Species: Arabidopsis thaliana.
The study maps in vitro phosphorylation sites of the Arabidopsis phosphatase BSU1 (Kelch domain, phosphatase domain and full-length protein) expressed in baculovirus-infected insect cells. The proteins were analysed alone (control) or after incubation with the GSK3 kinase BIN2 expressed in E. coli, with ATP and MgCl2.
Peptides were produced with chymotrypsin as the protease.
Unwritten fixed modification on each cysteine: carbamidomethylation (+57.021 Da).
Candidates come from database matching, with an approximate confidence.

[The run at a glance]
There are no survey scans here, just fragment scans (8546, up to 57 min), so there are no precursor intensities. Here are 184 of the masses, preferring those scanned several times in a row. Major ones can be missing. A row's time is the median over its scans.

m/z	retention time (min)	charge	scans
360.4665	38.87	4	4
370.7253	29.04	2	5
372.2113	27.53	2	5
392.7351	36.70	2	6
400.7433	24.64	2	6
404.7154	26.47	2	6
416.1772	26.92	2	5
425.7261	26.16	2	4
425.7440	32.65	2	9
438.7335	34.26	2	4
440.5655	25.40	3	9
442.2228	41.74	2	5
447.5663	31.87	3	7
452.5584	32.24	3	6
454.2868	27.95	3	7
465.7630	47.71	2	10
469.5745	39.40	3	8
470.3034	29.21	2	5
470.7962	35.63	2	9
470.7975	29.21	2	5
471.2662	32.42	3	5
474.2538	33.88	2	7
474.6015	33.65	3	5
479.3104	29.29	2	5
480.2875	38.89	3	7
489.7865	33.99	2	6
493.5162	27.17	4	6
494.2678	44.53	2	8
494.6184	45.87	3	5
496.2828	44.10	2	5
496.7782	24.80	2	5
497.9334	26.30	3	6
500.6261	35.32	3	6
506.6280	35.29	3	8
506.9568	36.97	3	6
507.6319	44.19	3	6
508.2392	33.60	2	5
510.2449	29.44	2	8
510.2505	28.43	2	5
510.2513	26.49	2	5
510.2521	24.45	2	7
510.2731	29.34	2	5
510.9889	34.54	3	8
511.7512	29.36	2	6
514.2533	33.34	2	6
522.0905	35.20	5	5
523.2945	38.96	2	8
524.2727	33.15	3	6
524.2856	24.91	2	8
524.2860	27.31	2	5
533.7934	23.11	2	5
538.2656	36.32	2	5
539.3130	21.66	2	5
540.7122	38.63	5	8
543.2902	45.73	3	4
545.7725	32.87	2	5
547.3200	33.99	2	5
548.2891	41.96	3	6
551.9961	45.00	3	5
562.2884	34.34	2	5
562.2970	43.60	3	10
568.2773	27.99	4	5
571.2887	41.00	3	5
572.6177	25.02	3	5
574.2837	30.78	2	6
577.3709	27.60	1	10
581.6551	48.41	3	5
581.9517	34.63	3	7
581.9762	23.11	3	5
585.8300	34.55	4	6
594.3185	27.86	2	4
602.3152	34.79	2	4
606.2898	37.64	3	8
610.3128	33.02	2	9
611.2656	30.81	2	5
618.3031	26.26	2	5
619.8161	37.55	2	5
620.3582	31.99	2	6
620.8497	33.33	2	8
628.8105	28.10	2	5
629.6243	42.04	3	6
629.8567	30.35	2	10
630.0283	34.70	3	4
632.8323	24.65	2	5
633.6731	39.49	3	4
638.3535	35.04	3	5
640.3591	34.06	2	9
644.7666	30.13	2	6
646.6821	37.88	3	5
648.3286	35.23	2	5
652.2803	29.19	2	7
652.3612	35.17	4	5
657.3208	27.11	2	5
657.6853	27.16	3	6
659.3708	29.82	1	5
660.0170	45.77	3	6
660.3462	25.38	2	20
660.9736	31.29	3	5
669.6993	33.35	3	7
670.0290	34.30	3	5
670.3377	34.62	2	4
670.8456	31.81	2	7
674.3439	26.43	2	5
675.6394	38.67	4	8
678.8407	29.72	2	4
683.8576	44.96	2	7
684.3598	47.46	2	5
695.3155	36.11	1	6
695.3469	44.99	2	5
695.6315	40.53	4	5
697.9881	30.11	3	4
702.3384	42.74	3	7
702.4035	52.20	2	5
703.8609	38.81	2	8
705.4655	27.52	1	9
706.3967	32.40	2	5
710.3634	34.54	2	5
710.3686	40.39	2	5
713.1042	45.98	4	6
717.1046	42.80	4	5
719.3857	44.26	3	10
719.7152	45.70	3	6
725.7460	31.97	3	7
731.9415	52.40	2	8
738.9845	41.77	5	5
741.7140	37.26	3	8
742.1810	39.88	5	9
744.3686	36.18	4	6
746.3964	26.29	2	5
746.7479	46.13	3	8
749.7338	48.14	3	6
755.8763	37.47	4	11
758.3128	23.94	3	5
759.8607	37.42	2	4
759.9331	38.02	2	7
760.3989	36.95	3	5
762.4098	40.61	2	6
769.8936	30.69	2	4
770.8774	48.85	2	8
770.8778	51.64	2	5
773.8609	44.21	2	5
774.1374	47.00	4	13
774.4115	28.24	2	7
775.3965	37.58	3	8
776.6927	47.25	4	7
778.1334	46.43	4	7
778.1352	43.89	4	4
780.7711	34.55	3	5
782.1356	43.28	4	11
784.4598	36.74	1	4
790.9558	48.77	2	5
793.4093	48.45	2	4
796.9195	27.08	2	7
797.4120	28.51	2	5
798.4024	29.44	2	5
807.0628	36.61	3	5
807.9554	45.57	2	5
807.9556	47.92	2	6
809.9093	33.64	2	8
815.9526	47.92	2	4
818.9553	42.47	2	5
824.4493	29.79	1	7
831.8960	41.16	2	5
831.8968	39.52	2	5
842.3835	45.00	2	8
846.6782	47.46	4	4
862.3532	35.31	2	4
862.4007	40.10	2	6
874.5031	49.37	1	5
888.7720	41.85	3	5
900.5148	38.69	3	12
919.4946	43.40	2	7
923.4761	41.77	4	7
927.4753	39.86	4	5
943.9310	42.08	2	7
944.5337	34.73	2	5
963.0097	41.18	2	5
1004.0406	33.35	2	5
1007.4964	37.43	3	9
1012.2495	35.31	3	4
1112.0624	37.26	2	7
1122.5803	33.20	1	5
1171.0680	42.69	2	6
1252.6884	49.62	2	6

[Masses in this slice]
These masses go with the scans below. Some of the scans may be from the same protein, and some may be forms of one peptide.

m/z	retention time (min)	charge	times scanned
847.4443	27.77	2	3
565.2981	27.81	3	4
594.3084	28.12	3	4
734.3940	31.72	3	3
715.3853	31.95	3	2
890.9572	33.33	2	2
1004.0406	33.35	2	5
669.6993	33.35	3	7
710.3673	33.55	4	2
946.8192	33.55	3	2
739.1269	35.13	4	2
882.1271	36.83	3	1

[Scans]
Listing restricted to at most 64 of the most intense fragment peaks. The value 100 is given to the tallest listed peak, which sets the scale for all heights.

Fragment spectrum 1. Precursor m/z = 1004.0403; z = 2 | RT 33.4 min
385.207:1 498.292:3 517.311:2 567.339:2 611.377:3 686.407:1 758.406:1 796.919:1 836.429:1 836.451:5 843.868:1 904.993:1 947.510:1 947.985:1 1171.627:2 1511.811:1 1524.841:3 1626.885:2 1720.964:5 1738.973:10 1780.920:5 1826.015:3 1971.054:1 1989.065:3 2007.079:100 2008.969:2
Best candidate: IISTTIGGKNGEPKQTISY
Assignment confidence: 90%
Annotation:
385.207 1 n/a
498.292 3 b5-H2O
517.311 2 n/a
567.339 2 n/a
611.377 3 b6-H2O
686.407 1 b7
758.406 1 n/a
796.919 1 y15^2
836.429 1 n/a
836.451 5 y7
843.868 1 n/a
904.993 1 b18-NH3^2
947.510 1 y18^2
947.985 1 n/a
1171.627 2 b12
1511.811 1 n/a
1524.841 3 b15
1626.885 2 n/a
1720.964 5 b17-H2O
1738.973 10 b17
1780.920 5 y17
1826.015 3 b18
1971.054 1 n/a
1989.065 3 n/a
2007.079 100 precursor
2008.969 2 n/a

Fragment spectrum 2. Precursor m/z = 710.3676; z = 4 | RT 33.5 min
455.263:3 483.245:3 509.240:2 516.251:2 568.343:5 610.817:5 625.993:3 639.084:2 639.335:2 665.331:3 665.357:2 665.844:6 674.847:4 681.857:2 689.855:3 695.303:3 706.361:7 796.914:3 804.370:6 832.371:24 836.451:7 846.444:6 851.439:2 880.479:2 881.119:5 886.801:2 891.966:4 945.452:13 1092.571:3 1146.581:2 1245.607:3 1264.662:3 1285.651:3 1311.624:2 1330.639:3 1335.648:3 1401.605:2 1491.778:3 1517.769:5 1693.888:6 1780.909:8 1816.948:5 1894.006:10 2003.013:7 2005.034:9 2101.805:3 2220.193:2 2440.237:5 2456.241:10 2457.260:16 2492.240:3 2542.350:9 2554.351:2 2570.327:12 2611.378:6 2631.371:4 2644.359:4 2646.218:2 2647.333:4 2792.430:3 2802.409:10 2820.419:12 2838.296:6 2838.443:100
Against scan 1, this peptide measures about 831.38 Da heavier. Recurring here: that scan's y7, y15^2 and y17. Shifted by that mass: that scan's b7 to 1517.769 (b15 here), b12 to 2003.013 (b20 here), b17 to 2570.327 (b25 here).
Best candidate: GHDQVTGHIISTTIGGKNGEPKQTISY
Assignment confidence: 99%
Annotation:
455.263 3 int PKQT
483.245 3 y4
509.240 2 n/a
516.251 2 n/a
568.343 5 int PKQTI
610.817 5 n/a
625.993 3 n/a
639.084 2 n/a
639.335 2 n/a
665.331 3 b13-H2O^2
665.357 2 n/a
665.844 6 n/a
674.847 4 n/a
681.857 2 n/a
689.855 3 y13^2
695.303 3 b7
706.361 7 n/a
796.914 3 y15^2
804.370 6 a8
832.371 24 b8
836.451 7 y7
846.444 6 n/a
851.439 2 n/a
880.479 2 n/a
881.119 5 n/a
886.801 2 n/a
891.966 4 n/a
945.452 13 b9
1092.571 3 y21-NH3^2
1146.581 2 n/a
1245.607 3 n/a
1264.662 3 y11
1285.651 3 b25^2
1311.624 2 n/a
1330.639 3 b13-NH3
1335.648 3 n/a
1401.605 2 n/a
1491.778 3 y14
1517.769 5 b15
1693.888 6 y16
1780.909 8 y17
1816.948 5 b18
1894.006 10 y18
2003.013 7 b20
2005.034 9 n/a
2101.805 3 n/a
2220.193 2 n/a
2440.237 5 b24-NH3
2456.241 10 n/a
2457.260 16 b24
2492.240 3 n/a
2542.350 9 a25
2554.351 2 n/a
2570.327 12 b25
2611.378 6 n/a
2631.371 4 n/a
2644.359 4 y25
2646.218 2 n/a
2647.333 4 n/a
2792.430 3 n/a
2802.409 10 n/a
2820.419 12 n/a
2838.296 6 n/a
2838.443 100 precursor

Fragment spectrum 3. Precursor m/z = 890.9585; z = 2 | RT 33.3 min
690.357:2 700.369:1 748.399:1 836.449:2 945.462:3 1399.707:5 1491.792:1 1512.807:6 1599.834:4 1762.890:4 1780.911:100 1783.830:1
Compared with scan 1, the neutral mass is about 226.16 Da lighter. The peaks in common include scan 1's y7. Shifted by that mass: scan 1's b12 to 945.462 (b10 here), b17 to 1512.807 (b15 here), b18 to 1599.834 (b16 here).
Best candidate: STTIGGKNGEPKQTISY
Assignment confidence: 90%
Annotation:
690.357 2 n/a
700.369 1 b14^2
748.399 1 b15-NH3^2
836.449 2 y7
945.462 3 b10
1399.707 5 b14
1491.792 1 y14
1512.807 6 b15
1599.834 4 b16
1762.890 4 n/a
1780.911 100 precursor
1783.830 1 n/a

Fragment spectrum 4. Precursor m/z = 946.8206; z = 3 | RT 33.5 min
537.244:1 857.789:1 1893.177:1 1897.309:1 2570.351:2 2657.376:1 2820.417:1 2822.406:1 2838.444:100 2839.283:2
Best candidate: GHDQVTGHIISTTIGGKNGEPKQTISY
Assignment confidence: 60%
Annotation:
537.244 1 b5
857.789 1 n/a
1893.177 1 n/a
1897.309 1 n/a
2570.351 2 b25
2657.376 1 b26
2820.417 1 n/a
2822.406 1 n/a
2838.444 100 precursor
2839.283 2 n/a

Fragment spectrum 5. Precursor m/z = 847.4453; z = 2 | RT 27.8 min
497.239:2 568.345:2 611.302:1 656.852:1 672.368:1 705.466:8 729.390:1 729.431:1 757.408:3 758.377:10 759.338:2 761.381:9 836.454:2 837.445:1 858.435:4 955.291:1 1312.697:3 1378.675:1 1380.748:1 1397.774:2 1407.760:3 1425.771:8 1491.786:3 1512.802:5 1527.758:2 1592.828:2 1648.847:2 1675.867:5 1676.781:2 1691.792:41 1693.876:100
Compared with scan 3, the neutral mass is about 87.03 Da lighter. Recurring here: that scan's y7 and y14. Shifted by that mass, divided by the ion's charge: that scan's b10 to 858.435 (b9 here), b14 to 1312.697 (b13 here), b14^2 to 656.852 (b13^2 here), b15 to 1425.771 (b14 here), b16 to 1512.802 (b15 here).
Best candidate: TTIGGKNGEPKQTISY
Assignment confidence: 99%
Annotation:
497.239 2 n/a
568.345 2 n/a
611.302 1 y5
656.852 1 b13^2
672.368 1 b7
705.466 8 n/a
729.390 1 b8
729.431 1 n/a
757.408 3 n/a
758.377 10 n/a
759.338 2 n/a
761.381 9 n/a
836.454 2 y7
837.445 1 n/a
858.435 4 b9
955.291 1 n/a
1312.697 3 b13
1378.675 1 n/a
1380.748 1 n/a
1397.774 2 a14
1407.760 3 b14-H2O
1425.771 8 b14
1491.786 3 y14
1512.802 5 b15
1527.758 2 n/a
1592.828 2 y15
1648.847 2 n/a
1675.867 5 n/a
1676.781 2 n/a
1691.792 41 n/a
1693.876 100 precursor

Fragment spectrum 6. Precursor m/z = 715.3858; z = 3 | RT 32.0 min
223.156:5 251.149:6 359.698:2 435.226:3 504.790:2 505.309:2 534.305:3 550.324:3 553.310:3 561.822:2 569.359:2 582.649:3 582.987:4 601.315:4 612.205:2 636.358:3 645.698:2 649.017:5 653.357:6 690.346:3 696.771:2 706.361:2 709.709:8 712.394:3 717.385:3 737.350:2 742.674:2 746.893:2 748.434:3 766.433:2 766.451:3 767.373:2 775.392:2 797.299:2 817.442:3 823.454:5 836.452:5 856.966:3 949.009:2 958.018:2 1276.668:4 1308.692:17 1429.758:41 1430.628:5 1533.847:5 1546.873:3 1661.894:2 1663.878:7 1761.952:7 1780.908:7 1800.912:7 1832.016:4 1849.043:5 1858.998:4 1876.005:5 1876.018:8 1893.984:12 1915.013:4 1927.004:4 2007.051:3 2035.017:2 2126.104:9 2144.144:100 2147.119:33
Relative to scan 1, the neutral mass is about 137.07 Da heavier. The peaks in common include scan 1's y7 and y17. Moved by the same mass: scan 1's b12 to 1308.692 (b13 here), b15 to 1661.894 (b16 here), b17 to 1876.018 (b18 here).
Best candidate: HIISTTIGGKNGEPKQTISY
Assignment confidence: 99%
Annotation:
223.156 5 a2
251.149 6 b2
359.698 2 n/a
435.226 3 n/a
504.790 2 b10^2
505.309 2 n/a
534.305 3 b5-H2O
550.324 3 n/a
553.310 3 b11-NH3^2
561.822 2 b11^2
569.359 2 n/a
582.649 3 n/a
582.987 4 n/a
601.315 4 n/a
612.205 2 n/a
636.358 3 n/a
645.698 2 n/a
649.017 5 n/a
653.357 6 b6
690.346 3 n/a
696.771 2 n/a
706.361 2 n/a
709.709 8 precursor-NH3^3
712.394 3 n/a
717.385 3 n/a
737.350 2 n/a
742.674 2 n/a
746.893 2 n/a
748.434 3 b7-H2O
766.433 2 n/a
766.451 3 b7
767.373 2 n/a
775.392 2 n/a
797.299 2 n/a
817.442 3 n/a
823.454 5 b8
836.452 5 y7
856.966 3 n/a
949.009 2 n/a
958.018 2 n/a
1276.668 4 n/a
1308.692 17 b13
1429.758 41 n/a
1430.628 5 n/a
1533.847 5 b15
1546.873 3 n/a
1661.894 2 b16
1663.878 7 n/a
1761.952 7 n/a
1780.908 7 y17
1800.912 7 n/a
1832.016 4 n/a
1849.043 5 n/a
1858.998 4 b18-NH3
1876.005 5 y18-H2O
1876.018 8 b18
1893.984 12 y18
1915.013 4 n/a
1927.004 4 n/a
2007.051 3 y19
2035.017 2 n/a
2126.104 9 n/a
2144.144 100 n/a
2147.119 33 n/a

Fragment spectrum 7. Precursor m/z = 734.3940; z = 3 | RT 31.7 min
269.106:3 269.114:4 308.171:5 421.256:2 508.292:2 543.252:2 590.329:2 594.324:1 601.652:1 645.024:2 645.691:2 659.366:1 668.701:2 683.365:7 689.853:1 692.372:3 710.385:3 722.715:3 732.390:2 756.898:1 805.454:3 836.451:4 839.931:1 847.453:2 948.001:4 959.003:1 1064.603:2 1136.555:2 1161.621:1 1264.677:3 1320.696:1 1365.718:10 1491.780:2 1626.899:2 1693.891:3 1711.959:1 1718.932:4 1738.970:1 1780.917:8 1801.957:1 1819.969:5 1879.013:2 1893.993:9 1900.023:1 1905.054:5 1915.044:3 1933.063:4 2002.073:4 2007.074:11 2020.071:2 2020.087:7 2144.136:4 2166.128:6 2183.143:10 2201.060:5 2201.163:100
Relative to scan 6, the neutral mass is about 57.02 Da heavier. Shared peaks include that scan's y7, y17, y18 and y19. Shifted by that mass, divided by the ion's charge: that scan's b2 to 308.171 (b3 here), b6 to 710.385 (b7 here), b11^2 to 590.329 (b12^2 here), b13 to 1365.718 (b14 here), b16 to 1718.932 (b17 here).
Best candidate: GHIISTTIGGKNGEPKQTISY
Assignment confidence: 99%
Annotation:
269.106 3 n/a
269.114 4 y2
308.171 5 b3
421.256 2 b4
508.292 2 b5
543.252 2 n/a
590.329 2 b12^2
594.324 1 n/a
601.652 1 n/a
645.024 2 n/a
645.691 2 n/a
659.366 1 n/a
668.701 2 n/a
683.365 7 b14^2
689.853 1 y13^2
692.372 3 b7-H2O
710.385 3 b7
722.715 3 n/a
732.390 2 n/a
756.898 1 n/a
805.454 3 b8-H2O
836.451 4 y7
839.931 1 n/a
847.453 2 y16^2
948.001 4 n/a
959.003 1 n/a
1064.603 2 n/a
1136.555 2 y10
1161.621 1 n/a
1264.677 3 n/a
1320.696 1 n/a
1365.718 10 b14
1491.780 2 y14
1626.899 2 n/a
1693.891 3 y16
1711.959 1 n/a
1718.932 4 b17
1738.970 1 n/a
1780.917 8 y17
1801.957 1 b18-H2O
1819.969 5 b18
1879.013 2 n/a
1893.993 9 y18
1900.023 1 n/a
1905.054 5 a19
1915.044 3 b19-H2O
1933.063 4 b19
2002.073 4 b20-H2O
2007.074 11 y19
2020.071 2 n/a
2020.087 7 b20
2144.136 4 y20
2166.128 6 n/a
2183.143 10 n/a
2201.060 5 n/a
2201.163 100 precursor

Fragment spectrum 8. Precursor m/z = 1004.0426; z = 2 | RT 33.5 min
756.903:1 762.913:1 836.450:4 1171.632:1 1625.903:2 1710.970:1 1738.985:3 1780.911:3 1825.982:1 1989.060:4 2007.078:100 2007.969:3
The same precursor as scan 1 and at about the same time. Shared peaks include that scan's b12, b17, b18, y7 and y17.
Best candidate: IISTTIGGKNGEPKQTISY
Assignment confidence: 90%
Annotation:
756.903 1 n/a
762.913 1 b15^2
836.450 4 y7
1171.632 1 b12
1625.903 2 b16
1710.970 1 a17
1738.985 3 b17
1780.911 3 y17
1825.982 1 b18
1989.060 4 n/a
2007.078 100 precursor
2007.969 3 n/a

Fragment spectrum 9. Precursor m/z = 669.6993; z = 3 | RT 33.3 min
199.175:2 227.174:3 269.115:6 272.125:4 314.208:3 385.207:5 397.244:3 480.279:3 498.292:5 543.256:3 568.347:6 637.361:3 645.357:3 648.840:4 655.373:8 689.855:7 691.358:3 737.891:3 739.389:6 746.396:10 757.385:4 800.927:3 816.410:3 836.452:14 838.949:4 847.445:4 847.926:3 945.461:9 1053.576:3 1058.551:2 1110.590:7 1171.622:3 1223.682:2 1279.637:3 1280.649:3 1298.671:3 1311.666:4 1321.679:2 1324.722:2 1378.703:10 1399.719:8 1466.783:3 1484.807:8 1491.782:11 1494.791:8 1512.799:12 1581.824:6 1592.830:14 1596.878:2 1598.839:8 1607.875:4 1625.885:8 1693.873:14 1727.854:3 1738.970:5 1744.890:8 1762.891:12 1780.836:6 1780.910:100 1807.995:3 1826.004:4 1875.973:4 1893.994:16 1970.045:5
The same neutral mass as scan 8, at another charge and at about the same time. Recurring here: that scan's b12, b16, b17, b18, y7 and y17.
Best candidate: IISTTIGGKNGEPKQTISY
Assignment confidence: 99%
Annotation:
199.175 2 n/a
227.174 3 b2
269.115 6 y2
272.125 4 n/a
314.208 3 b3
385.207 5 n/a
397.244 3 b4-H2O
480.279 3 n/a
498.292 5 b5-H2O
543.256 3 n/a
568.347 6 int PKQTI
637.361 3 n/a
645.357 3 n/a
648.840 4 n/a
655.373 8 int PKQTIS
689.855 7 y13^2
691.358 3 n/a
737.891 3 n/a
739.389 6 n/a
746.396 10 y14^2
757.385 4 n/a
800.927 3 n/a
816.410 3 n/a
836.452 14 y7
838.949 4 n/a
847.445 4 y16^2
847.926 3 n/a
945.461 9 n/a
1053.576 3 n/a
1058.551 2 n/a
1110.590 7 n/a
1171.622 3 b12
1223.682 2 n/a
1279.637 3 n/a
1280.649 3 n/a
1298.671 3 n/a
1311.666 4 n/a
1321.679 2 y12
1324.722 2 n/a
1378.703 10 y13
1399.719 8 n/a
1466.783 3 n/a
1484.807 8 n/a
1491.782 11 y14
1494.791 8 n/a
1512.799 12 n/a
1581.824 6 n/a
1592.830 14 y15
1596.878 2 n/a
1598.839 8 n/a
1607.875 4 b16-H2O
1625.885 8 b16
1693.873 14 y16
1727.854 3 n/a
1738.970 5 b17
1744.890 8 n/a
1762.891 12 y17-H2O
1780.836 6 n/a
1780.910 100 y17
1807.995 3 b18-H2O
1826.004 4 b18
1875.973 4 y18-H2O
1893.994 16 y18
1970.045 5 n/a

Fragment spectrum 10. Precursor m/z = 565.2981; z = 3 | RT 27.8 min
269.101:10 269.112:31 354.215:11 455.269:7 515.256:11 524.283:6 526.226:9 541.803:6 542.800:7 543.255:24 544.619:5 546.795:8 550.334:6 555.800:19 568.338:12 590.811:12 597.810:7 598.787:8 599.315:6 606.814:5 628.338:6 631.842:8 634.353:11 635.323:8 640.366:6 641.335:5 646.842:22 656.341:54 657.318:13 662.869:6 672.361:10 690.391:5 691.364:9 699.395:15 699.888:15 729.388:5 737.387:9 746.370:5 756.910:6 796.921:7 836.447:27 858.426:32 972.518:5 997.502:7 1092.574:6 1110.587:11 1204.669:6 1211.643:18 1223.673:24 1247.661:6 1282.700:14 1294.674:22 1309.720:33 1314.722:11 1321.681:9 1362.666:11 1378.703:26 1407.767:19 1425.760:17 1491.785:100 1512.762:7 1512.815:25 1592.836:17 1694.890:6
Same neutral mass as scan 5, at another charge and at about the same time. The peaks in common include that scan's b7, b8, b9, b14, b15, y7, y14 and y15.
Best candidate: TTIGGKNGEPKQTISY
Assignment confidence: 99%
Annotation:
269.101 10 n/a
269.112 31 y2
354.215 11 int PKQ
455.269 7 n/a
515.256 11 n/a
524.283 6 n/a
526.226 9 n/a
541.803 6 n/a
542.800 7 n/a
543.255 24 n/a
544.619 5 n/a
546.795 8 n/a
550.334 6 n/a
555.800 19 n/a
568.338 12 n/a
590.811 12 n/a
597.810 7 b12-NH3^2
598.787 8 n/a
599.315 6 n/a
606.814 5 n/a
628.338 6 n/a
631.842 8 n/a
634.353 11 n/a
635.323 8 n/a
640.366 6 n/a
641.335 5 n/a
646.842 22 n/a
656.341 54 n/a
657.318 13 n/a
662.869 6 n/a
672.361 10 b7
690.391 5 n/a
691.364 9 n/a
699.395 15 n/a
699.888 15 n/a
729.388 5 b8
737.387 9 y14-H2O^2
746.370 5 n/a
756.910 6 b15^2
796.921 7 y15^2
836.447 27 y7
858.426 32 b9
972.518 5 n/a
997.502 7 n/a
1092.574 6 n/a
1110.587 11 n/a
1204.669 6 n/a
1211.643 18 b12
1223.673 24 n/a
1247.661 6 n/a
1282.700 14 n/a
1294.674 22 b13-H2O
1309.720 33 n/a
1314.722 11 n/a
1321.681 9 y12
1362.666 11 n/a
1378.703 26 y13
1407.767 19 b14-H2O
1425.760 17 b14
1491.785 100 y14
1512.762 7 n/a
1512.815 25 b15
1592.836 17 y15
1694.890 6 n/a

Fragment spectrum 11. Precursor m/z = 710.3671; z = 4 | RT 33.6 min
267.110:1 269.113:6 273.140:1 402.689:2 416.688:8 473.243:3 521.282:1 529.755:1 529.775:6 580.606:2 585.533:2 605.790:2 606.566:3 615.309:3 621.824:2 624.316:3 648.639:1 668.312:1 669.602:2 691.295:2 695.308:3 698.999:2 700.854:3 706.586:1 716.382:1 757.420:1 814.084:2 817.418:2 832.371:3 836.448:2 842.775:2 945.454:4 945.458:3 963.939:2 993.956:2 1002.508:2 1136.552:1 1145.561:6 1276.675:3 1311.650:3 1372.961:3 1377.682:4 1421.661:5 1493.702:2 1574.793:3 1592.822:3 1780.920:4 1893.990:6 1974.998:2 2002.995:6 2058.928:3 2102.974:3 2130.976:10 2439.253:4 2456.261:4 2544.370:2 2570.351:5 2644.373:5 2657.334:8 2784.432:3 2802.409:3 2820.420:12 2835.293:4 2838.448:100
The same precursor as scan 2 and at about the same time. The peaks in common include scan 2's b8, b9, b20, b25, y7, y17, y18 and y25.
Best candidate: GHDQVTGHIISTTIGGKNGEPKQTISY
Assignment confidence: 90%
Annotation:
267.110 1 n/a
269.113 6 y2
273.140 1 n/a
402.689 2 n/a
416.688 8 b8^2
473.243 3 n/a
521.282 1 n/a
529.755 1 n/a
529.775 6 b10^2
580.606 2 n/a
585.533 2 n/a
605.790 2 n/a
606.566 3 n/a
615.309 3 b12-NH3^2
621.824 2 n/a
624.316 3 y11-NH3^2
648.639 1 n/a
668.312 1 n/a
669.602 2 n/a
691.295 2 n/a
695.308 3 b7
698.999 2 n/a
700.854 3 n/a
706.586 1 n/a
716.382 1 n/a
757.420 1 n/a
814.084 2 n/a
817.418 2 n/a
832.371 3 b8
836.448 2 y7
842.775 2 n/a
945.454 4 b9
945.458 3 n/a
963.939 2 n/a
993.956 2 n/a
1002.508 2 n/a
1136.552 1 y10
1145.561 6 b11
1276.675 3 b25-H2O^2
1311.650 3 n/a
1372.961 3 n/a
1377.682 4 n/a
1421.661 5 n/a
1493.702 2 n/a
1574.793 3 b16
1592.822 3 y15
1780.920 4 y17
1893.990 6 y18
1974.998 2 a20
2002.995 6 b20
2058.928 3 n/a
2102.974 3 n/a
2130.976 10 n/a
2439.253 4 b24-H2O
2456.261 4 n/a
2544.370 2 n/a
2570.351 5 b25
2644.373 5 y25
2657.334 8 b26
2784.432 3 n/a
2802.409 3 n/a
2820.420 12 n/a
2835.293 4 n/a
2838.448 100 precursor

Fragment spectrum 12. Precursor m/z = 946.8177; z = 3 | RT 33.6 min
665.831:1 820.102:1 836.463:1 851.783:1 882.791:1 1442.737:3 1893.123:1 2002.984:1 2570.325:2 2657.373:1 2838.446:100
The same neutral mass as scan 11, at another charge and at about the same time. Shared peaks include scan 11's b20, b25, b26 and y7.
Best candidate: GHDQVTGHIISTTIGGKNGEPKQTISY
Assignment confidence: 60%
Annotation:
665.831 1 b13-NH3^2
820.102 1 n/a
836.463 1 y7
851.783 1 n/a
882.791 1 n/a
1442.737 3 b14-H2O
1893.123 1 n/a
2002.984 1 b20
2570.325 2 b25
2657.373 1 b26
2838.446 100 precursor

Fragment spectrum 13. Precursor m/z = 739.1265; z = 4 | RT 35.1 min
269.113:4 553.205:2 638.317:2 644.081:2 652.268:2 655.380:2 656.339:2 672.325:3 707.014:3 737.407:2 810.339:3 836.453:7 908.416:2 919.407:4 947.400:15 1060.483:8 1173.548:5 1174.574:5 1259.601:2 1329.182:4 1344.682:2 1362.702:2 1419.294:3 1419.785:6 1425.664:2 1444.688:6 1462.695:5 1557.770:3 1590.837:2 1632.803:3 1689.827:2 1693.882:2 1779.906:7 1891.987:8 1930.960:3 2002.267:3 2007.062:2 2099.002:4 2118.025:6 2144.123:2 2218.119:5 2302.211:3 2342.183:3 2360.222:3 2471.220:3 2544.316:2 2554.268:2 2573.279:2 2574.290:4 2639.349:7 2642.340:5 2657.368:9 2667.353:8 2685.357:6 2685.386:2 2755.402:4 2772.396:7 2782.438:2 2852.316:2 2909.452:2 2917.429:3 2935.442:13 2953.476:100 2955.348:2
Compared with scan 2, this peptide measures about 115.04 Da heavier. The peaks in common include scan 2's y7 and y16. Moved by the same mass: scan 2's b7 to 810.339 (b8 here), b8 to 947.400 (b9 here), b9 to 1060.483 (b10 here), b15 to 1632.803 (b16 here), b20 to 2118.025 (b21 here).
Best candidate: DGHDQVTGHIISTTIGGKNGEPKQTISY
Assignment confidence: 99%
Annotation:
269.113 4 y2
553.205 2 b5
638.317 2 n/a
644.081 2 n/a
652.268 2 b6
655.380 2 int PKQTIS
656.339 2 n/a
672.325 3 b13-H2O^2
707.014 3 n/a
737.407 2 n/a
810.339 3 b8
836.453 7 y7
908.416 2 n/a
919.407 4 a9
947.400 15 b9
1060.483 8 b10
1173.548 5 n/a
1174.574 5 n/a
1259.601 2 n/a
1329.182 4 n/a
1344.682 2 n/a
1362.702 2 n/a
1419.294 3 n/a
1419.785 6 n/a
1425.664 2 n/a
1444.688 6 b14-H2O
1462.695 5 b14
1557.770 3 b15-H2O
1590.837 2 n/a
1632.803 3 b16
1689.827 2 b17
1693.882 2 y16
1779.906 7 n/a
1891.987 8 n/a
1930.960 3 n/a
2002.267 3 n/a
2007.062 2 y19
2099.002 4 n/a
2118.025 6 b21
2144.123 2 y20
2218.119 5 n/a
2302.211 3 y22
2342.183 3 n/a
2360.222 3 n/a
2471.220 3 b24
2544.316 2 n/a
2554.268 2 b25-H2O
2573.279 2 n/a
2574.290 4 n/a
2639.349 7 n/a
2642.340 5 n/a
2657.368 9 a26
2667.353 8 b26-H2O
2685.357 6 b26
2685.386 2 n/a
2755.402 4 n/a
2772.396 7 b27
2782.438 2 n/a
2852.316 2 n/a
2909.452 2 n/a
2917.429 3 n/a
2935.442 13 n/a
2953.476 100 precursor
2955.348 2 n/a

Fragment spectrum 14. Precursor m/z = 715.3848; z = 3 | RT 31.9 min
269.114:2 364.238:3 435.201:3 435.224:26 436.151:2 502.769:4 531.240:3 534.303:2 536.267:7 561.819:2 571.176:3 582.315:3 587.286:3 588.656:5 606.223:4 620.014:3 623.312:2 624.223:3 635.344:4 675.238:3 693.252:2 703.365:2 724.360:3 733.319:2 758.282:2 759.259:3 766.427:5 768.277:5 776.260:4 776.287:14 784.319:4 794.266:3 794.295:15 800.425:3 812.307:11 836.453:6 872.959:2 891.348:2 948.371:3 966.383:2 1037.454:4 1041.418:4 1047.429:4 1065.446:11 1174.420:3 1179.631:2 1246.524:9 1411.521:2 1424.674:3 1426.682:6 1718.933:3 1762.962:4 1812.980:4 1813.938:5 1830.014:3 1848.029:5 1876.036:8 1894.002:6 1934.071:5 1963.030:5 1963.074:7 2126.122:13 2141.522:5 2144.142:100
Same precursor as scan 6 and at about the same time. The peaks in common include that scan's b11^2, b18, y7 and y18.
Best candidate: HIISTTIGGKNGEPKQTISY
Assignment confidence: 90%
Annotation:
269.114 2 y2
364.238 3 b3
435.201 3 n/a
435.224 26 n/a
436.151 2 n/a
502.769 4 n/a
531.240 3 n/a
534.303 2 b5-H2O
536.267 7 n/a
561.819 2 b11^2
571.176 3 n/a
582.315 3 n/a
587.286 3 n/a
588.656 5 n/a
606.223 4 n/a
620.014 3 n/a
623.312 2 n/a
624.223 3 n/a
635.344 4 b6-H2O
675.238 3 n/a
693.252 2 n/a
703.365 2 n/a
724.360 3 n/a
733.319 2 n/a
758.282 2 n/a
759.259 3 n/a
766.427 5 n/a
768.277 5 n/a
776.260 4 n/a
776.287 14 n/a
784.319 4 n/a
794.266 3 n/a
794.295 15 n/a
800.425 3 n/a
812.307 11 n/a
836.453 6 y7
872.959 2 n/a
891.348 2 n/a
948.371 3 n/a
966.383 2 n/a
1037.454 4 n/a
1041.418 4 n/a
1047.429 4 n/a
1065.446 11 n/a
1174.420 3 n/a
1179.631 2 n/a
1246.524 9 n/a
1411.521 2 n/a
1424.674 3 n/a
1426.682 6 n/a
1718.933 3 n/a
1762.962 4 b17
1812.980 4 n/a
1813.938 5 n/a
1830.014 3 n/a
1848.029 5 a18
1876.036 8 b18
1894.002 6 y18
1934.071 5 n/a
1963.030 5 n/a
1963.074 7 b19
2126.122 13 n/a
2141.522 5 n/a
2144.142 100 precursor

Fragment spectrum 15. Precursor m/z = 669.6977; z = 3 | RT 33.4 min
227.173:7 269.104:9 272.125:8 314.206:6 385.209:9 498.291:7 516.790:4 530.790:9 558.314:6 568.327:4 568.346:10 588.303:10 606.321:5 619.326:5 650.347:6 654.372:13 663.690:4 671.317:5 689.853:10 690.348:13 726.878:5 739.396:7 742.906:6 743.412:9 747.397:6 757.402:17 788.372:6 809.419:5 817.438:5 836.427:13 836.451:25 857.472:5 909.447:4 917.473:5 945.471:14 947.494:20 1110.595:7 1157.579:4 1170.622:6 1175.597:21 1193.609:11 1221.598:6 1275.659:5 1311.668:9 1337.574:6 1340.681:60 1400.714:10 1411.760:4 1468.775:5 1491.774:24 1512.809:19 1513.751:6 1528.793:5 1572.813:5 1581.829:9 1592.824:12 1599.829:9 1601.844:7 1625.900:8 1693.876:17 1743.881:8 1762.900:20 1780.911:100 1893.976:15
The same neutral mass as scan 8, at another charge and at about the same time. Recurring here: scan 8's b16, y7 and y17.
Best candidate: IISTTIGGKNGEPKQTISY
Assignment confidence: 99%
Annotation:
227.173 7 b2
269.104 9 n/a
272.125 8 n/a
314.206 6 b3
385.209 9 n/a
498.291 7 b5-H2O
516.790 4 n/a
530.790 9 n/a
558.314 6 n/a
568.327 4 n/a
568.346 10 int PKQTI
588.303 10 n/a
606.321 5 n/a
619.326 5 n/a
650.347 6 n/a
654.372 13 n/a
663.690 4 precursor-H2O^3
671.317 5 n/a
689.853 10 y13^2
690.348 13 n/a
726.878 5 n/a
739.396 7 y6
742.906 6 n/a
743.412 9 n/a
747.397 6 n/a
757.402 17 n/a
788.372 6 n/a
809.419 5 n/a
817.438 5 n/a
836.427 13 n/a
836.451 25 y7
857.472 5 n/a
909.447 4 n/a
917.473 5 n/a
945.471 14 n/a
947.494 20 y18^2
1110.595 7 n/a
1157.579 4 n/a
1170.622 6 n/a
1175.597 21 n/a
1193.609 11 n/a
1221.598 6 n/a
1275.659 5 n/a
1311.668 9 n/a
1337.574 6 n/a
1340.681 60 n/a
1400.714 10 n/a
1411.760 4 n/a
1468.775 5 n/a
1491.774 24 y14
1512.809 19 n/a
1513.751 6 n/a
1528.793 5 n/a
1572.813 5 n/a
1581.829 9 n/a
1592.824 12 y15
1599.829 9 n/a
1601.844 7 n/a
1625.900 8 b16
1693.876 17 y16
1743.881 8 n/a
1762.900 20 y17-H2O
1780.911 100 y17
1893.976 15 y18

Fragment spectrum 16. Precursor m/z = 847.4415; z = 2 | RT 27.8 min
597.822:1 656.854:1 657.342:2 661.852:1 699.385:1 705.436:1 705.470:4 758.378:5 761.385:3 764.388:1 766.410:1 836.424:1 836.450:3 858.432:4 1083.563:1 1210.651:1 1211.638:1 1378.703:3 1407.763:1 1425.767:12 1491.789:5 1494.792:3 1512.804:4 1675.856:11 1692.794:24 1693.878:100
The same neutral mass as scan 10, at another charge and at about the same time. The peaks in common include that scan's b9, b12, b14, b15, y7, y13 and y14.
Best candidate: TTIGGKNGEPKQTISY
Assignment confidence: 99%
Annotation:
597.822 1 n/a
656.854 1 b13^2
657.342 2 n/a
661.852 1 n/a
699.385 1 n/a
705.436 1 n/a
705.470 4 n/a
758.378 5 n/a
761.385 3 n/a
764.388 1 n/a
766.410 1 n/a
836.424 1 n/a
836.450 3 y7
858.432 4 b9
1083.563 1 b11
1210.651 1 n/a
1211.638 1 b12
1378.703 3 y13
1407.763 1 b14-H2O
1425.767 12 b14
1491.789 5 y14
1494.792 3 b15-H2O
1512.804 4 b15
1675.856 11 n/a
1692.794 24 n/a
1693.878 100 precursor

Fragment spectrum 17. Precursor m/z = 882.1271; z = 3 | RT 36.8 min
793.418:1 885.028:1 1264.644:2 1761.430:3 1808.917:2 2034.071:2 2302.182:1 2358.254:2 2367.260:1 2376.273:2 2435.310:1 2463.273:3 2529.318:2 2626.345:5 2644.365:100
Relative to scan 11, this peptide measures about 194.08 Da lighter. Shifted by that mass: scan 11's b20 to 1808.917 (b18 here), b25 to 2376.273 (b23 here), b26 to 2463.273 (b24 here).
Best candidate: DQVTGHIISTTIGGKNGEPKQTISY
Assignment confidence: 90%
Annotation:
793.418 1 n/a
885.028 1 n/a
1264.644 2 y11
1761.430 3 n/a
1808.917 2 b18
2034.071 2 b20
2302.182 1 y22
2358.254 2 b23-H2O
2367.260 1 n/a
2376.273 2 b23
2435.310 1 n/a
2463.273 3 b24
2529.318 2 y24
2626.345 5 n/a
2644.365 100 n/a

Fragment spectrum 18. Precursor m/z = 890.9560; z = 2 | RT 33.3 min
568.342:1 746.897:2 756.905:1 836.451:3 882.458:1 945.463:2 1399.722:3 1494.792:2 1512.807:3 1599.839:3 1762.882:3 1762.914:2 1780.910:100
The same precursor as scan 3 and at about the same time. The peaks in common include that scan's b10, b14, b15, b16 and y7.
Best candidate: STTIGGKNGEPKQTISY
Assignment confidence: 90%
Annotation:
568.342 1 n/a
746.897 2 n/a
756.905 1 b15^2
836.451 3 y7
882.458 1 n/a
945.463 2 b10
1399.722 3 b14
1494.792 2 b15-H2O
1512.807 3 b15
1599.839 3 b16
1762.882 3 n/a
1762.914 2 n/a
1780.910 100 precursor

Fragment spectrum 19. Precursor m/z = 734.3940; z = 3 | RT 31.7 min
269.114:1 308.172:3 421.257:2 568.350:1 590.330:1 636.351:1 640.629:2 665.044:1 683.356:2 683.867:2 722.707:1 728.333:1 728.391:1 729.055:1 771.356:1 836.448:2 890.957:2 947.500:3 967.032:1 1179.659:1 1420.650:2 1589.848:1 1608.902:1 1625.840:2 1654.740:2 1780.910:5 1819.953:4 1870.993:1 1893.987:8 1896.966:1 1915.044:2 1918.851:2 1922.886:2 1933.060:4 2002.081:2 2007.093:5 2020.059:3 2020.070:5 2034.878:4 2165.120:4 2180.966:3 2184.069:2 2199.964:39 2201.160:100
The same precursor as scan 7 and at about the same time. Recurring here: scan 7's b18, b19, b20, y2, y7, y17, y18 and y19.
Best candidate: GHIISTTIGGKNGEPKQTISY
Assignment confidence: 90%
Annotation:
269.114 1 y2
308.172 3 b3
421.257 2 b4
568.350 1 int PKQTI
590.330 1 b12^2
636.351 1 n/a
640.629 2 n/a
665.044 1 n/a
683.356 2 b14^2
683.867 2 n/a
722.707 1 n/a
728.333 1 n/a
728.391 1 precursor-H2O^3
729.055 1 n/a
771.356 1 n/a
836.448 2 y7
890.957 2 y17^2
947.500 3 y18^2
967.032 1 b19^2
1179.659 1 b12
1420.650 2 n/a
1589.848 1 n/a
1608.902 1 n/a
1625.840 2 n/a
1654.740 2 n/a
1780.910 5 y17
1819.953 4 b18
1870.993 1 n/a
1893.987 8 y18
1896.966 1 n/a
1915.044 2 b19-H2O
1918.851 2 n/a
1922.886 2 n/a
1933.060 4 b19
2002.081 2 b20-H2O
2007.093 5 y19
2020.059 3 n/a
2020.070 5 b20
2034.878 4 n/a
2165.120 4 n/a
2180.966 3 n/a
2184.069 2 n/a
2199.964 39 n/a
2201.160 100 precursor

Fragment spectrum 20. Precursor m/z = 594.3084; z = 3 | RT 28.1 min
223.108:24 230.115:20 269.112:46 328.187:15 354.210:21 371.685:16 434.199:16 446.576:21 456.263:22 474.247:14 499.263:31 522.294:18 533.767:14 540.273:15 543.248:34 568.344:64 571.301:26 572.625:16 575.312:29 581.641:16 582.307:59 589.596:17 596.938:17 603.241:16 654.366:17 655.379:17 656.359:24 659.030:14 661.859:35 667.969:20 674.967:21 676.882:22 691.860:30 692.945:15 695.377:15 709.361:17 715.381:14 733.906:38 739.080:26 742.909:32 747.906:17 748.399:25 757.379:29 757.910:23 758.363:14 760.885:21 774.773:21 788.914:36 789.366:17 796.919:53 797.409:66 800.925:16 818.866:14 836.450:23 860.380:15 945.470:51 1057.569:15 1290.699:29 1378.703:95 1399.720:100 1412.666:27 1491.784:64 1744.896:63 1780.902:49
The same neutral mass as scan 3, at another charge, but 5 min earlier. Recurring here: that scan's b10, b14, y7 and y14.
Best candidate: STTIGGKNGEPKQTISY
Assignment confidence: 90%
Annotation:
223.108 24 n/a
230.115 20 n/a
269.112 46 y2
328.187 15 n/a
354.210 21 n/a
371.685 16 b8-NH3^2
434.199 16 n/a
446.576 21 n/a
456.263 22 n/a
474.247 14 y8-H2O^2
499.263 31 n/a
522.294 18 n/a
533.767 14 n/a
540.273 15 n/a
543.248 34 n/a
568.344 64 int PKQTI
571.301 26 n/a
572.625 16 n/a
575.312 29 n/a
581.641 16 n/a
582.307 59 n/a
589.596 17 n/a
596.938 17 n/a
603.241 16 n/a
654.366 17 n/a
655.379 17 int PKQTIS
656.359 24 n/a
659.030 14 n/a
661.859 35 n/a
667.969 20 n/a
674.967 21 n/a
676.882 22 n/a
691.860 30 b14-NH3^2
692.945 15 n/a
695.377 15 n/a
709.361 17 n/a
715.381 14 n/a
733.906 38 n/a
739.080 26 n/a
742.909 32 n/a
747.906 17 b15-H2O^2
748.399 25 b15-NH3^2
757.379 29 n/a
757.910 23 n/a
758.363 14 n/a
760.885 21 n/a
774.773 21 n/a
788.914 36 n/a
789.366 17 n/a
796.919 53 y15^2
797.409 66 n/a
800.925 16 n/a
818.866 14 n/a
836.450 23 y7
860.380 15 n/a
945.470 51 b10
1057.569 15 n/a
1290.699 29 n/a
1378.703 95 y13
1399.720 100 b14
1412.666 27 n/a
1491.784 64 y14
1744.896 63 n/a
1780.902 49 precursor

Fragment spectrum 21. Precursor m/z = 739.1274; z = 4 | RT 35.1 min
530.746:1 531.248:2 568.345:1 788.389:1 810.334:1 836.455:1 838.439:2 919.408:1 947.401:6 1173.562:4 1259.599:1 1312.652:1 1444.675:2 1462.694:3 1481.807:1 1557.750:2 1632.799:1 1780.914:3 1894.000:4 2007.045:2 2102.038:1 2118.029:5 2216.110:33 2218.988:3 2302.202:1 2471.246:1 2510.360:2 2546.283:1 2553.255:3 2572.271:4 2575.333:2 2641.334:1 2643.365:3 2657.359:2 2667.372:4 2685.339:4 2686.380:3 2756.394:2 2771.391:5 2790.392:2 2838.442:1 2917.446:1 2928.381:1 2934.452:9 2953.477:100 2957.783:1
The same precursor as scan 13 and at about the same time. The peaks in common include scan 13's b14, b16, b21, b24, b26, y7, y19 and y22.
Best candidate: DGHDQVTGHIISTTIGGKNGEPKQTISY
Assignment confidence: 90%
Annotation:
530.746 1 b10^2
531.248 2 b10^2 iso1
568.345 1 int PKQTI
788.389 1 b15^2
810.334 1 b8
836.455 1 y7
838.439 2 y16-H2O^2
919.408 1 a9
947.401 6 b9
1173.562 4 b11
1259.599 1 n/a
1312.652 1 n/a
1444.675 2 b14-H2O
1462.694 3 b14
1481.807 1 n/a
1557.750 2 b15-H2O
1632.799 1 b16
1780.914 3 y17
1894.000 4 y18
2007.045 2 y19
2102.038 1 n/a
2118.029 5 b21
2216.110 33 n/a
2218.988 3 n/a
2302.202 1 y22
2471.246 1 b24
2510.360 2 n/a
2546.283 1 n/a
2553.255 3 n/a
2572.271 4 b25
2575.333 2 n/a
2641.334 1 n/a
2643.365 3 n/a
2657.359 2 a26
2667.372 4 b26-H2O
2685.339 4 b26
2686.380 3 n/a
2756.394 2 n/a
2771.391 5 n/a
2790.392 2 n/a
2838.442 1 y27
2917.446 1 n/a
2928.381 1 n/a
2934.452 9 n/a
2953.477 100 precursor
2957.783 1 n/a

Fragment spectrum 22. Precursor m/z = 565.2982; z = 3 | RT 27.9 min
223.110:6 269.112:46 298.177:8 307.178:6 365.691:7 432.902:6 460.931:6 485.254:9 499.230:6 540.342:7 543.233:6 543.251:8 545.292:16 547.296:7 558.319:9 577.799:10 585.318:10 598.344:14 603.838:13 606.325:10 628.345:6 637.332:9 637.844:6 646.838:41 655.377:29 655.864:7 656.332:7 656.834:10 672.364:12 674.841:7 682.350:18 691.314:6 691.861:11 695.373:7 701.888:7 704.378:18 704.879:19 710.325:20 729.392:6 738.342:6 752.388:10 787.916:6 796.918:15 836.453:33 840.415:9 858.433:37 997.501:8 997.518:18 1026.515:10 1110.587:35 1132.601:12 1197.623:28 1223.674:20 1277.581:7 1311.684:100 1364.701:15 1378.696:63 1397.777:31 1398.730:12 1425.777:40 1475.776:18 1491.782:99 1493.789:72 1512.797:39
Same precursor as scan 10 and at about the same time. The peaks in common include that scan's b9, b14, b15, y2, y7, y13, y14 and y15^2.
Best candidate: TTIGGKNGEPKQTISY
Assignment confidence: 99%
Annotation:
223.110 6 n/a
269.112 46 y2
298.177 8 b3-H2O
307.178 6 n/a
365.691 7 n/a
432.902 6 n/a
460.931 6 n/a
485.254 9 n/a
499.230 6 n/a
540.342 7 n/a
543.233 6 n/a
543.251 8 n/a
545.292 16 n/a
547.296 7 n/a
558.319 9 b6
577.799 10 n/a
585.318 10 n/a
598.344 14 n/a
603.838 13 n/a
606.325 10 b12^2
628.345 6 n/a
637.332 9 n/a
637.844 6 n/a
646.838 41 n/a
655.377 29 int PKQTIS
655.864 7 n/a
656.332 7 n/a
656.834 10 b13^2
672.364 12 b7
674.841 7 n/a
682.350 18 n/a
691.314 6 n/a
691.861 11 n/a
695.373 7 n/a
701.888 7 n/a
704.378 18 b14-H2O^2
704.879 19 b14-NH3^2
710.325 20 n/a
729.392 6 b8
738.342 6 n/a
752.388 10 n/a
787.916 6 y15-H2O^2
796.918 15 y15^2
836.453 33 y7
840.415 9 b9-H2O
858.433 37 b9
997.501 8 n/a
997.518 18 n/a
1026.515 10 n/a
1110.587 35 n/a
1132.601 12 n/a
1197.623 28 n/a
1223.674 20 n/a
1277.581 7 n/a
1311.684 100 n/a
1364.701 15 n/a
1378.696 63 y13
1397.777 31 a14
1398.730 12 n/a
1425.777 40 b14
1475.776 18 n/a
1491.782 99 y14
1493.789 72 n/a
1512.797 39 b15

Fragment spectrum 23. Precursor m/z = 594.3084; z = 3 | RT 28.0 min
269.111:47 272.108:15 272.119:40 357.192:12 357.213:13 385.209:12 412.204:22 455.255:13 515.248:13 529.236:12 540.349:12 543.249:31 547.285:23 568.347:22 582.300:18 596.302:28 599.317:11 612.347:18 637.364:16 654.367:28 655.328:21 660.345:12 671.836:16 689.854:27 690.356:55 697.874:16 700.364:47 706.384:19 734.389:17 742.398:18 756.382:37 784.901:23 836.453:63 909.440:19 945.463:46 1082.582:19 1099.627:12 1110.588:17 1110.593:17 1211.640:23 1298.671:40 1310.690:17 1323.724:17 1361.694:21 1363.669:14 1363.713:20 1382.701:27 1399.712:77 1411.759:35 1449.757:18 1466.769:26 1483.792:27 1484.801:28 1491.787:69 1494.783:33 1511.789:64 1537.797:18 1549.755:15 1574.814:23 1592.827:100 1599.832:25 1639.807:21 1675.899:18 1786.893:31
The same precursor as scan 20 and at about the same time. The peaks in common include that scan's b10, b14, y2, y7 and y14.
Best candidate: STTIGGKNGEPKQTISY
Assignment confidence: 99%
Annotation:
269.111 47 y2
272.108 15 n/a
272.119 40 n/a
357.192 12 n/a
357.213 13 n/a
385.209 12 b4-H2O
412.204 22 n/a
455.255 13 n/a
515.248 13 n/a
529.236 12 n/a
540.349 12 n/a
543.249 31 n/a
547.285 23 n/a
568.347 22 int PKQTI
582.300 18 n/a
596.302 28 n/a
599.317 11 n/a
612.347 18 n/a
637.364 16 n/a
654.367 28 n/a
655.328 21 n/a
660.345 12 n/a
671.836 16 n/a
689.854 27 y13^2
690.356 55 n/a
697.874 16 n/a
700.364 47 b14^2
706.384 19 n/a
734.389 17 n/a
742.398 18 n/a
756.382 37 n/a
784.901 23 n/a
836.453 63 y7
909.440 19 n/a
945.463 46 b10
1082.582 19 n/a
1099.627 12 n/a
1110.588 17 n/a
1110.593 17 n/a
1211.640 23 n/a
1298.671 40 b13
1310.690 17 n/a
1323.724 17 n/a
1361.694 21 n/a
1363.669 14 n/a
1363.713 20 n/a
1382.701 27 b14-NH3
1399.712 77 b14
1411.759 35 n/a
1449.757 18 n/a
1466.769 26 n/a
1483.792 27 n/a
1484.801 28 n/a
1491.787 69 y14
1494.783 33 b15-H2O
1511.789 64 n/a
1537.797 18 n/a
1549.755 15 n/a
1574.814 23 y15-H2O
1592.827 100 y15
1599.832 25 b16
1639.807 21 n/a
1675.899 18 n/a
1786.893 31 n/a

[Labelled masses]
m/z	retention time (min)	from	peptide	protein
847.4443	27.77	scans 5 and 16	TTIGGKNGEPKQTISY	ASK7 (or a close relative)
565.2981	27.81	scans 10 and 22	TTIGGKNGEPKQTISY	ASK7 (or a close relative)
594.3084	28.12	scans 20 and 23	STTIGGKNGEPKQTISY	ASK7 (or a close relative)
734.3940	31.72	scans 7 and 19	GHIISTTIGGKNGEPKQTISY	ASK7 (or a close relative)
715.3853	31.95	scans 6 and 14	HIISTTIGGKNGEPKQTISY	ASK7 (or a close relative)
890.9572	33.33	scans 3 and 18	STTIGGKNGEPKQTISY	ASK7 (or a close relative)
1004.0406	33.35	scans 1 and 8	IISTTIGGKNGEPKQTISY	ASK7 (or a close relative)
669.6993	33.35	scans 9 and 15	IISTTIGGKNGEPKQTISY	ASK7 (or a close relative)
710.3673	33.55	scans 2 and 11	GHDQVTGHIISTTIGGKNGEPKQTISY	ASK7
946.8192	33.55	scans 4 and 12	GHDQVTGHIISTTIGGKNGEPKQTISY (uncertain)	ASK7, if the peptide is right
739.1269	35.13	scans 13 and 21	DGHDQVTGHIISTTIGGKNGEPKQTISY	ASK7
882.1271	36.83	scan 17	DQVTGHIISTTIGGKNGEPKQTISY	ASK7

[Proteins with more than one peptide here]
- Scans 1, 2, 3, 5, 6, 7, 8, 9, 10, 11, 13, 14, 15, 16, 17, 18, 19, 20, 21, 22 and 23: 8 peptides of Shaggy-related protein kinase eta (ASK7, Q39011). These scans cover residues 13-40 of its 380 residues. 5 of the peptides could also come from a close relative. Scans 4 and 12 may belong here too.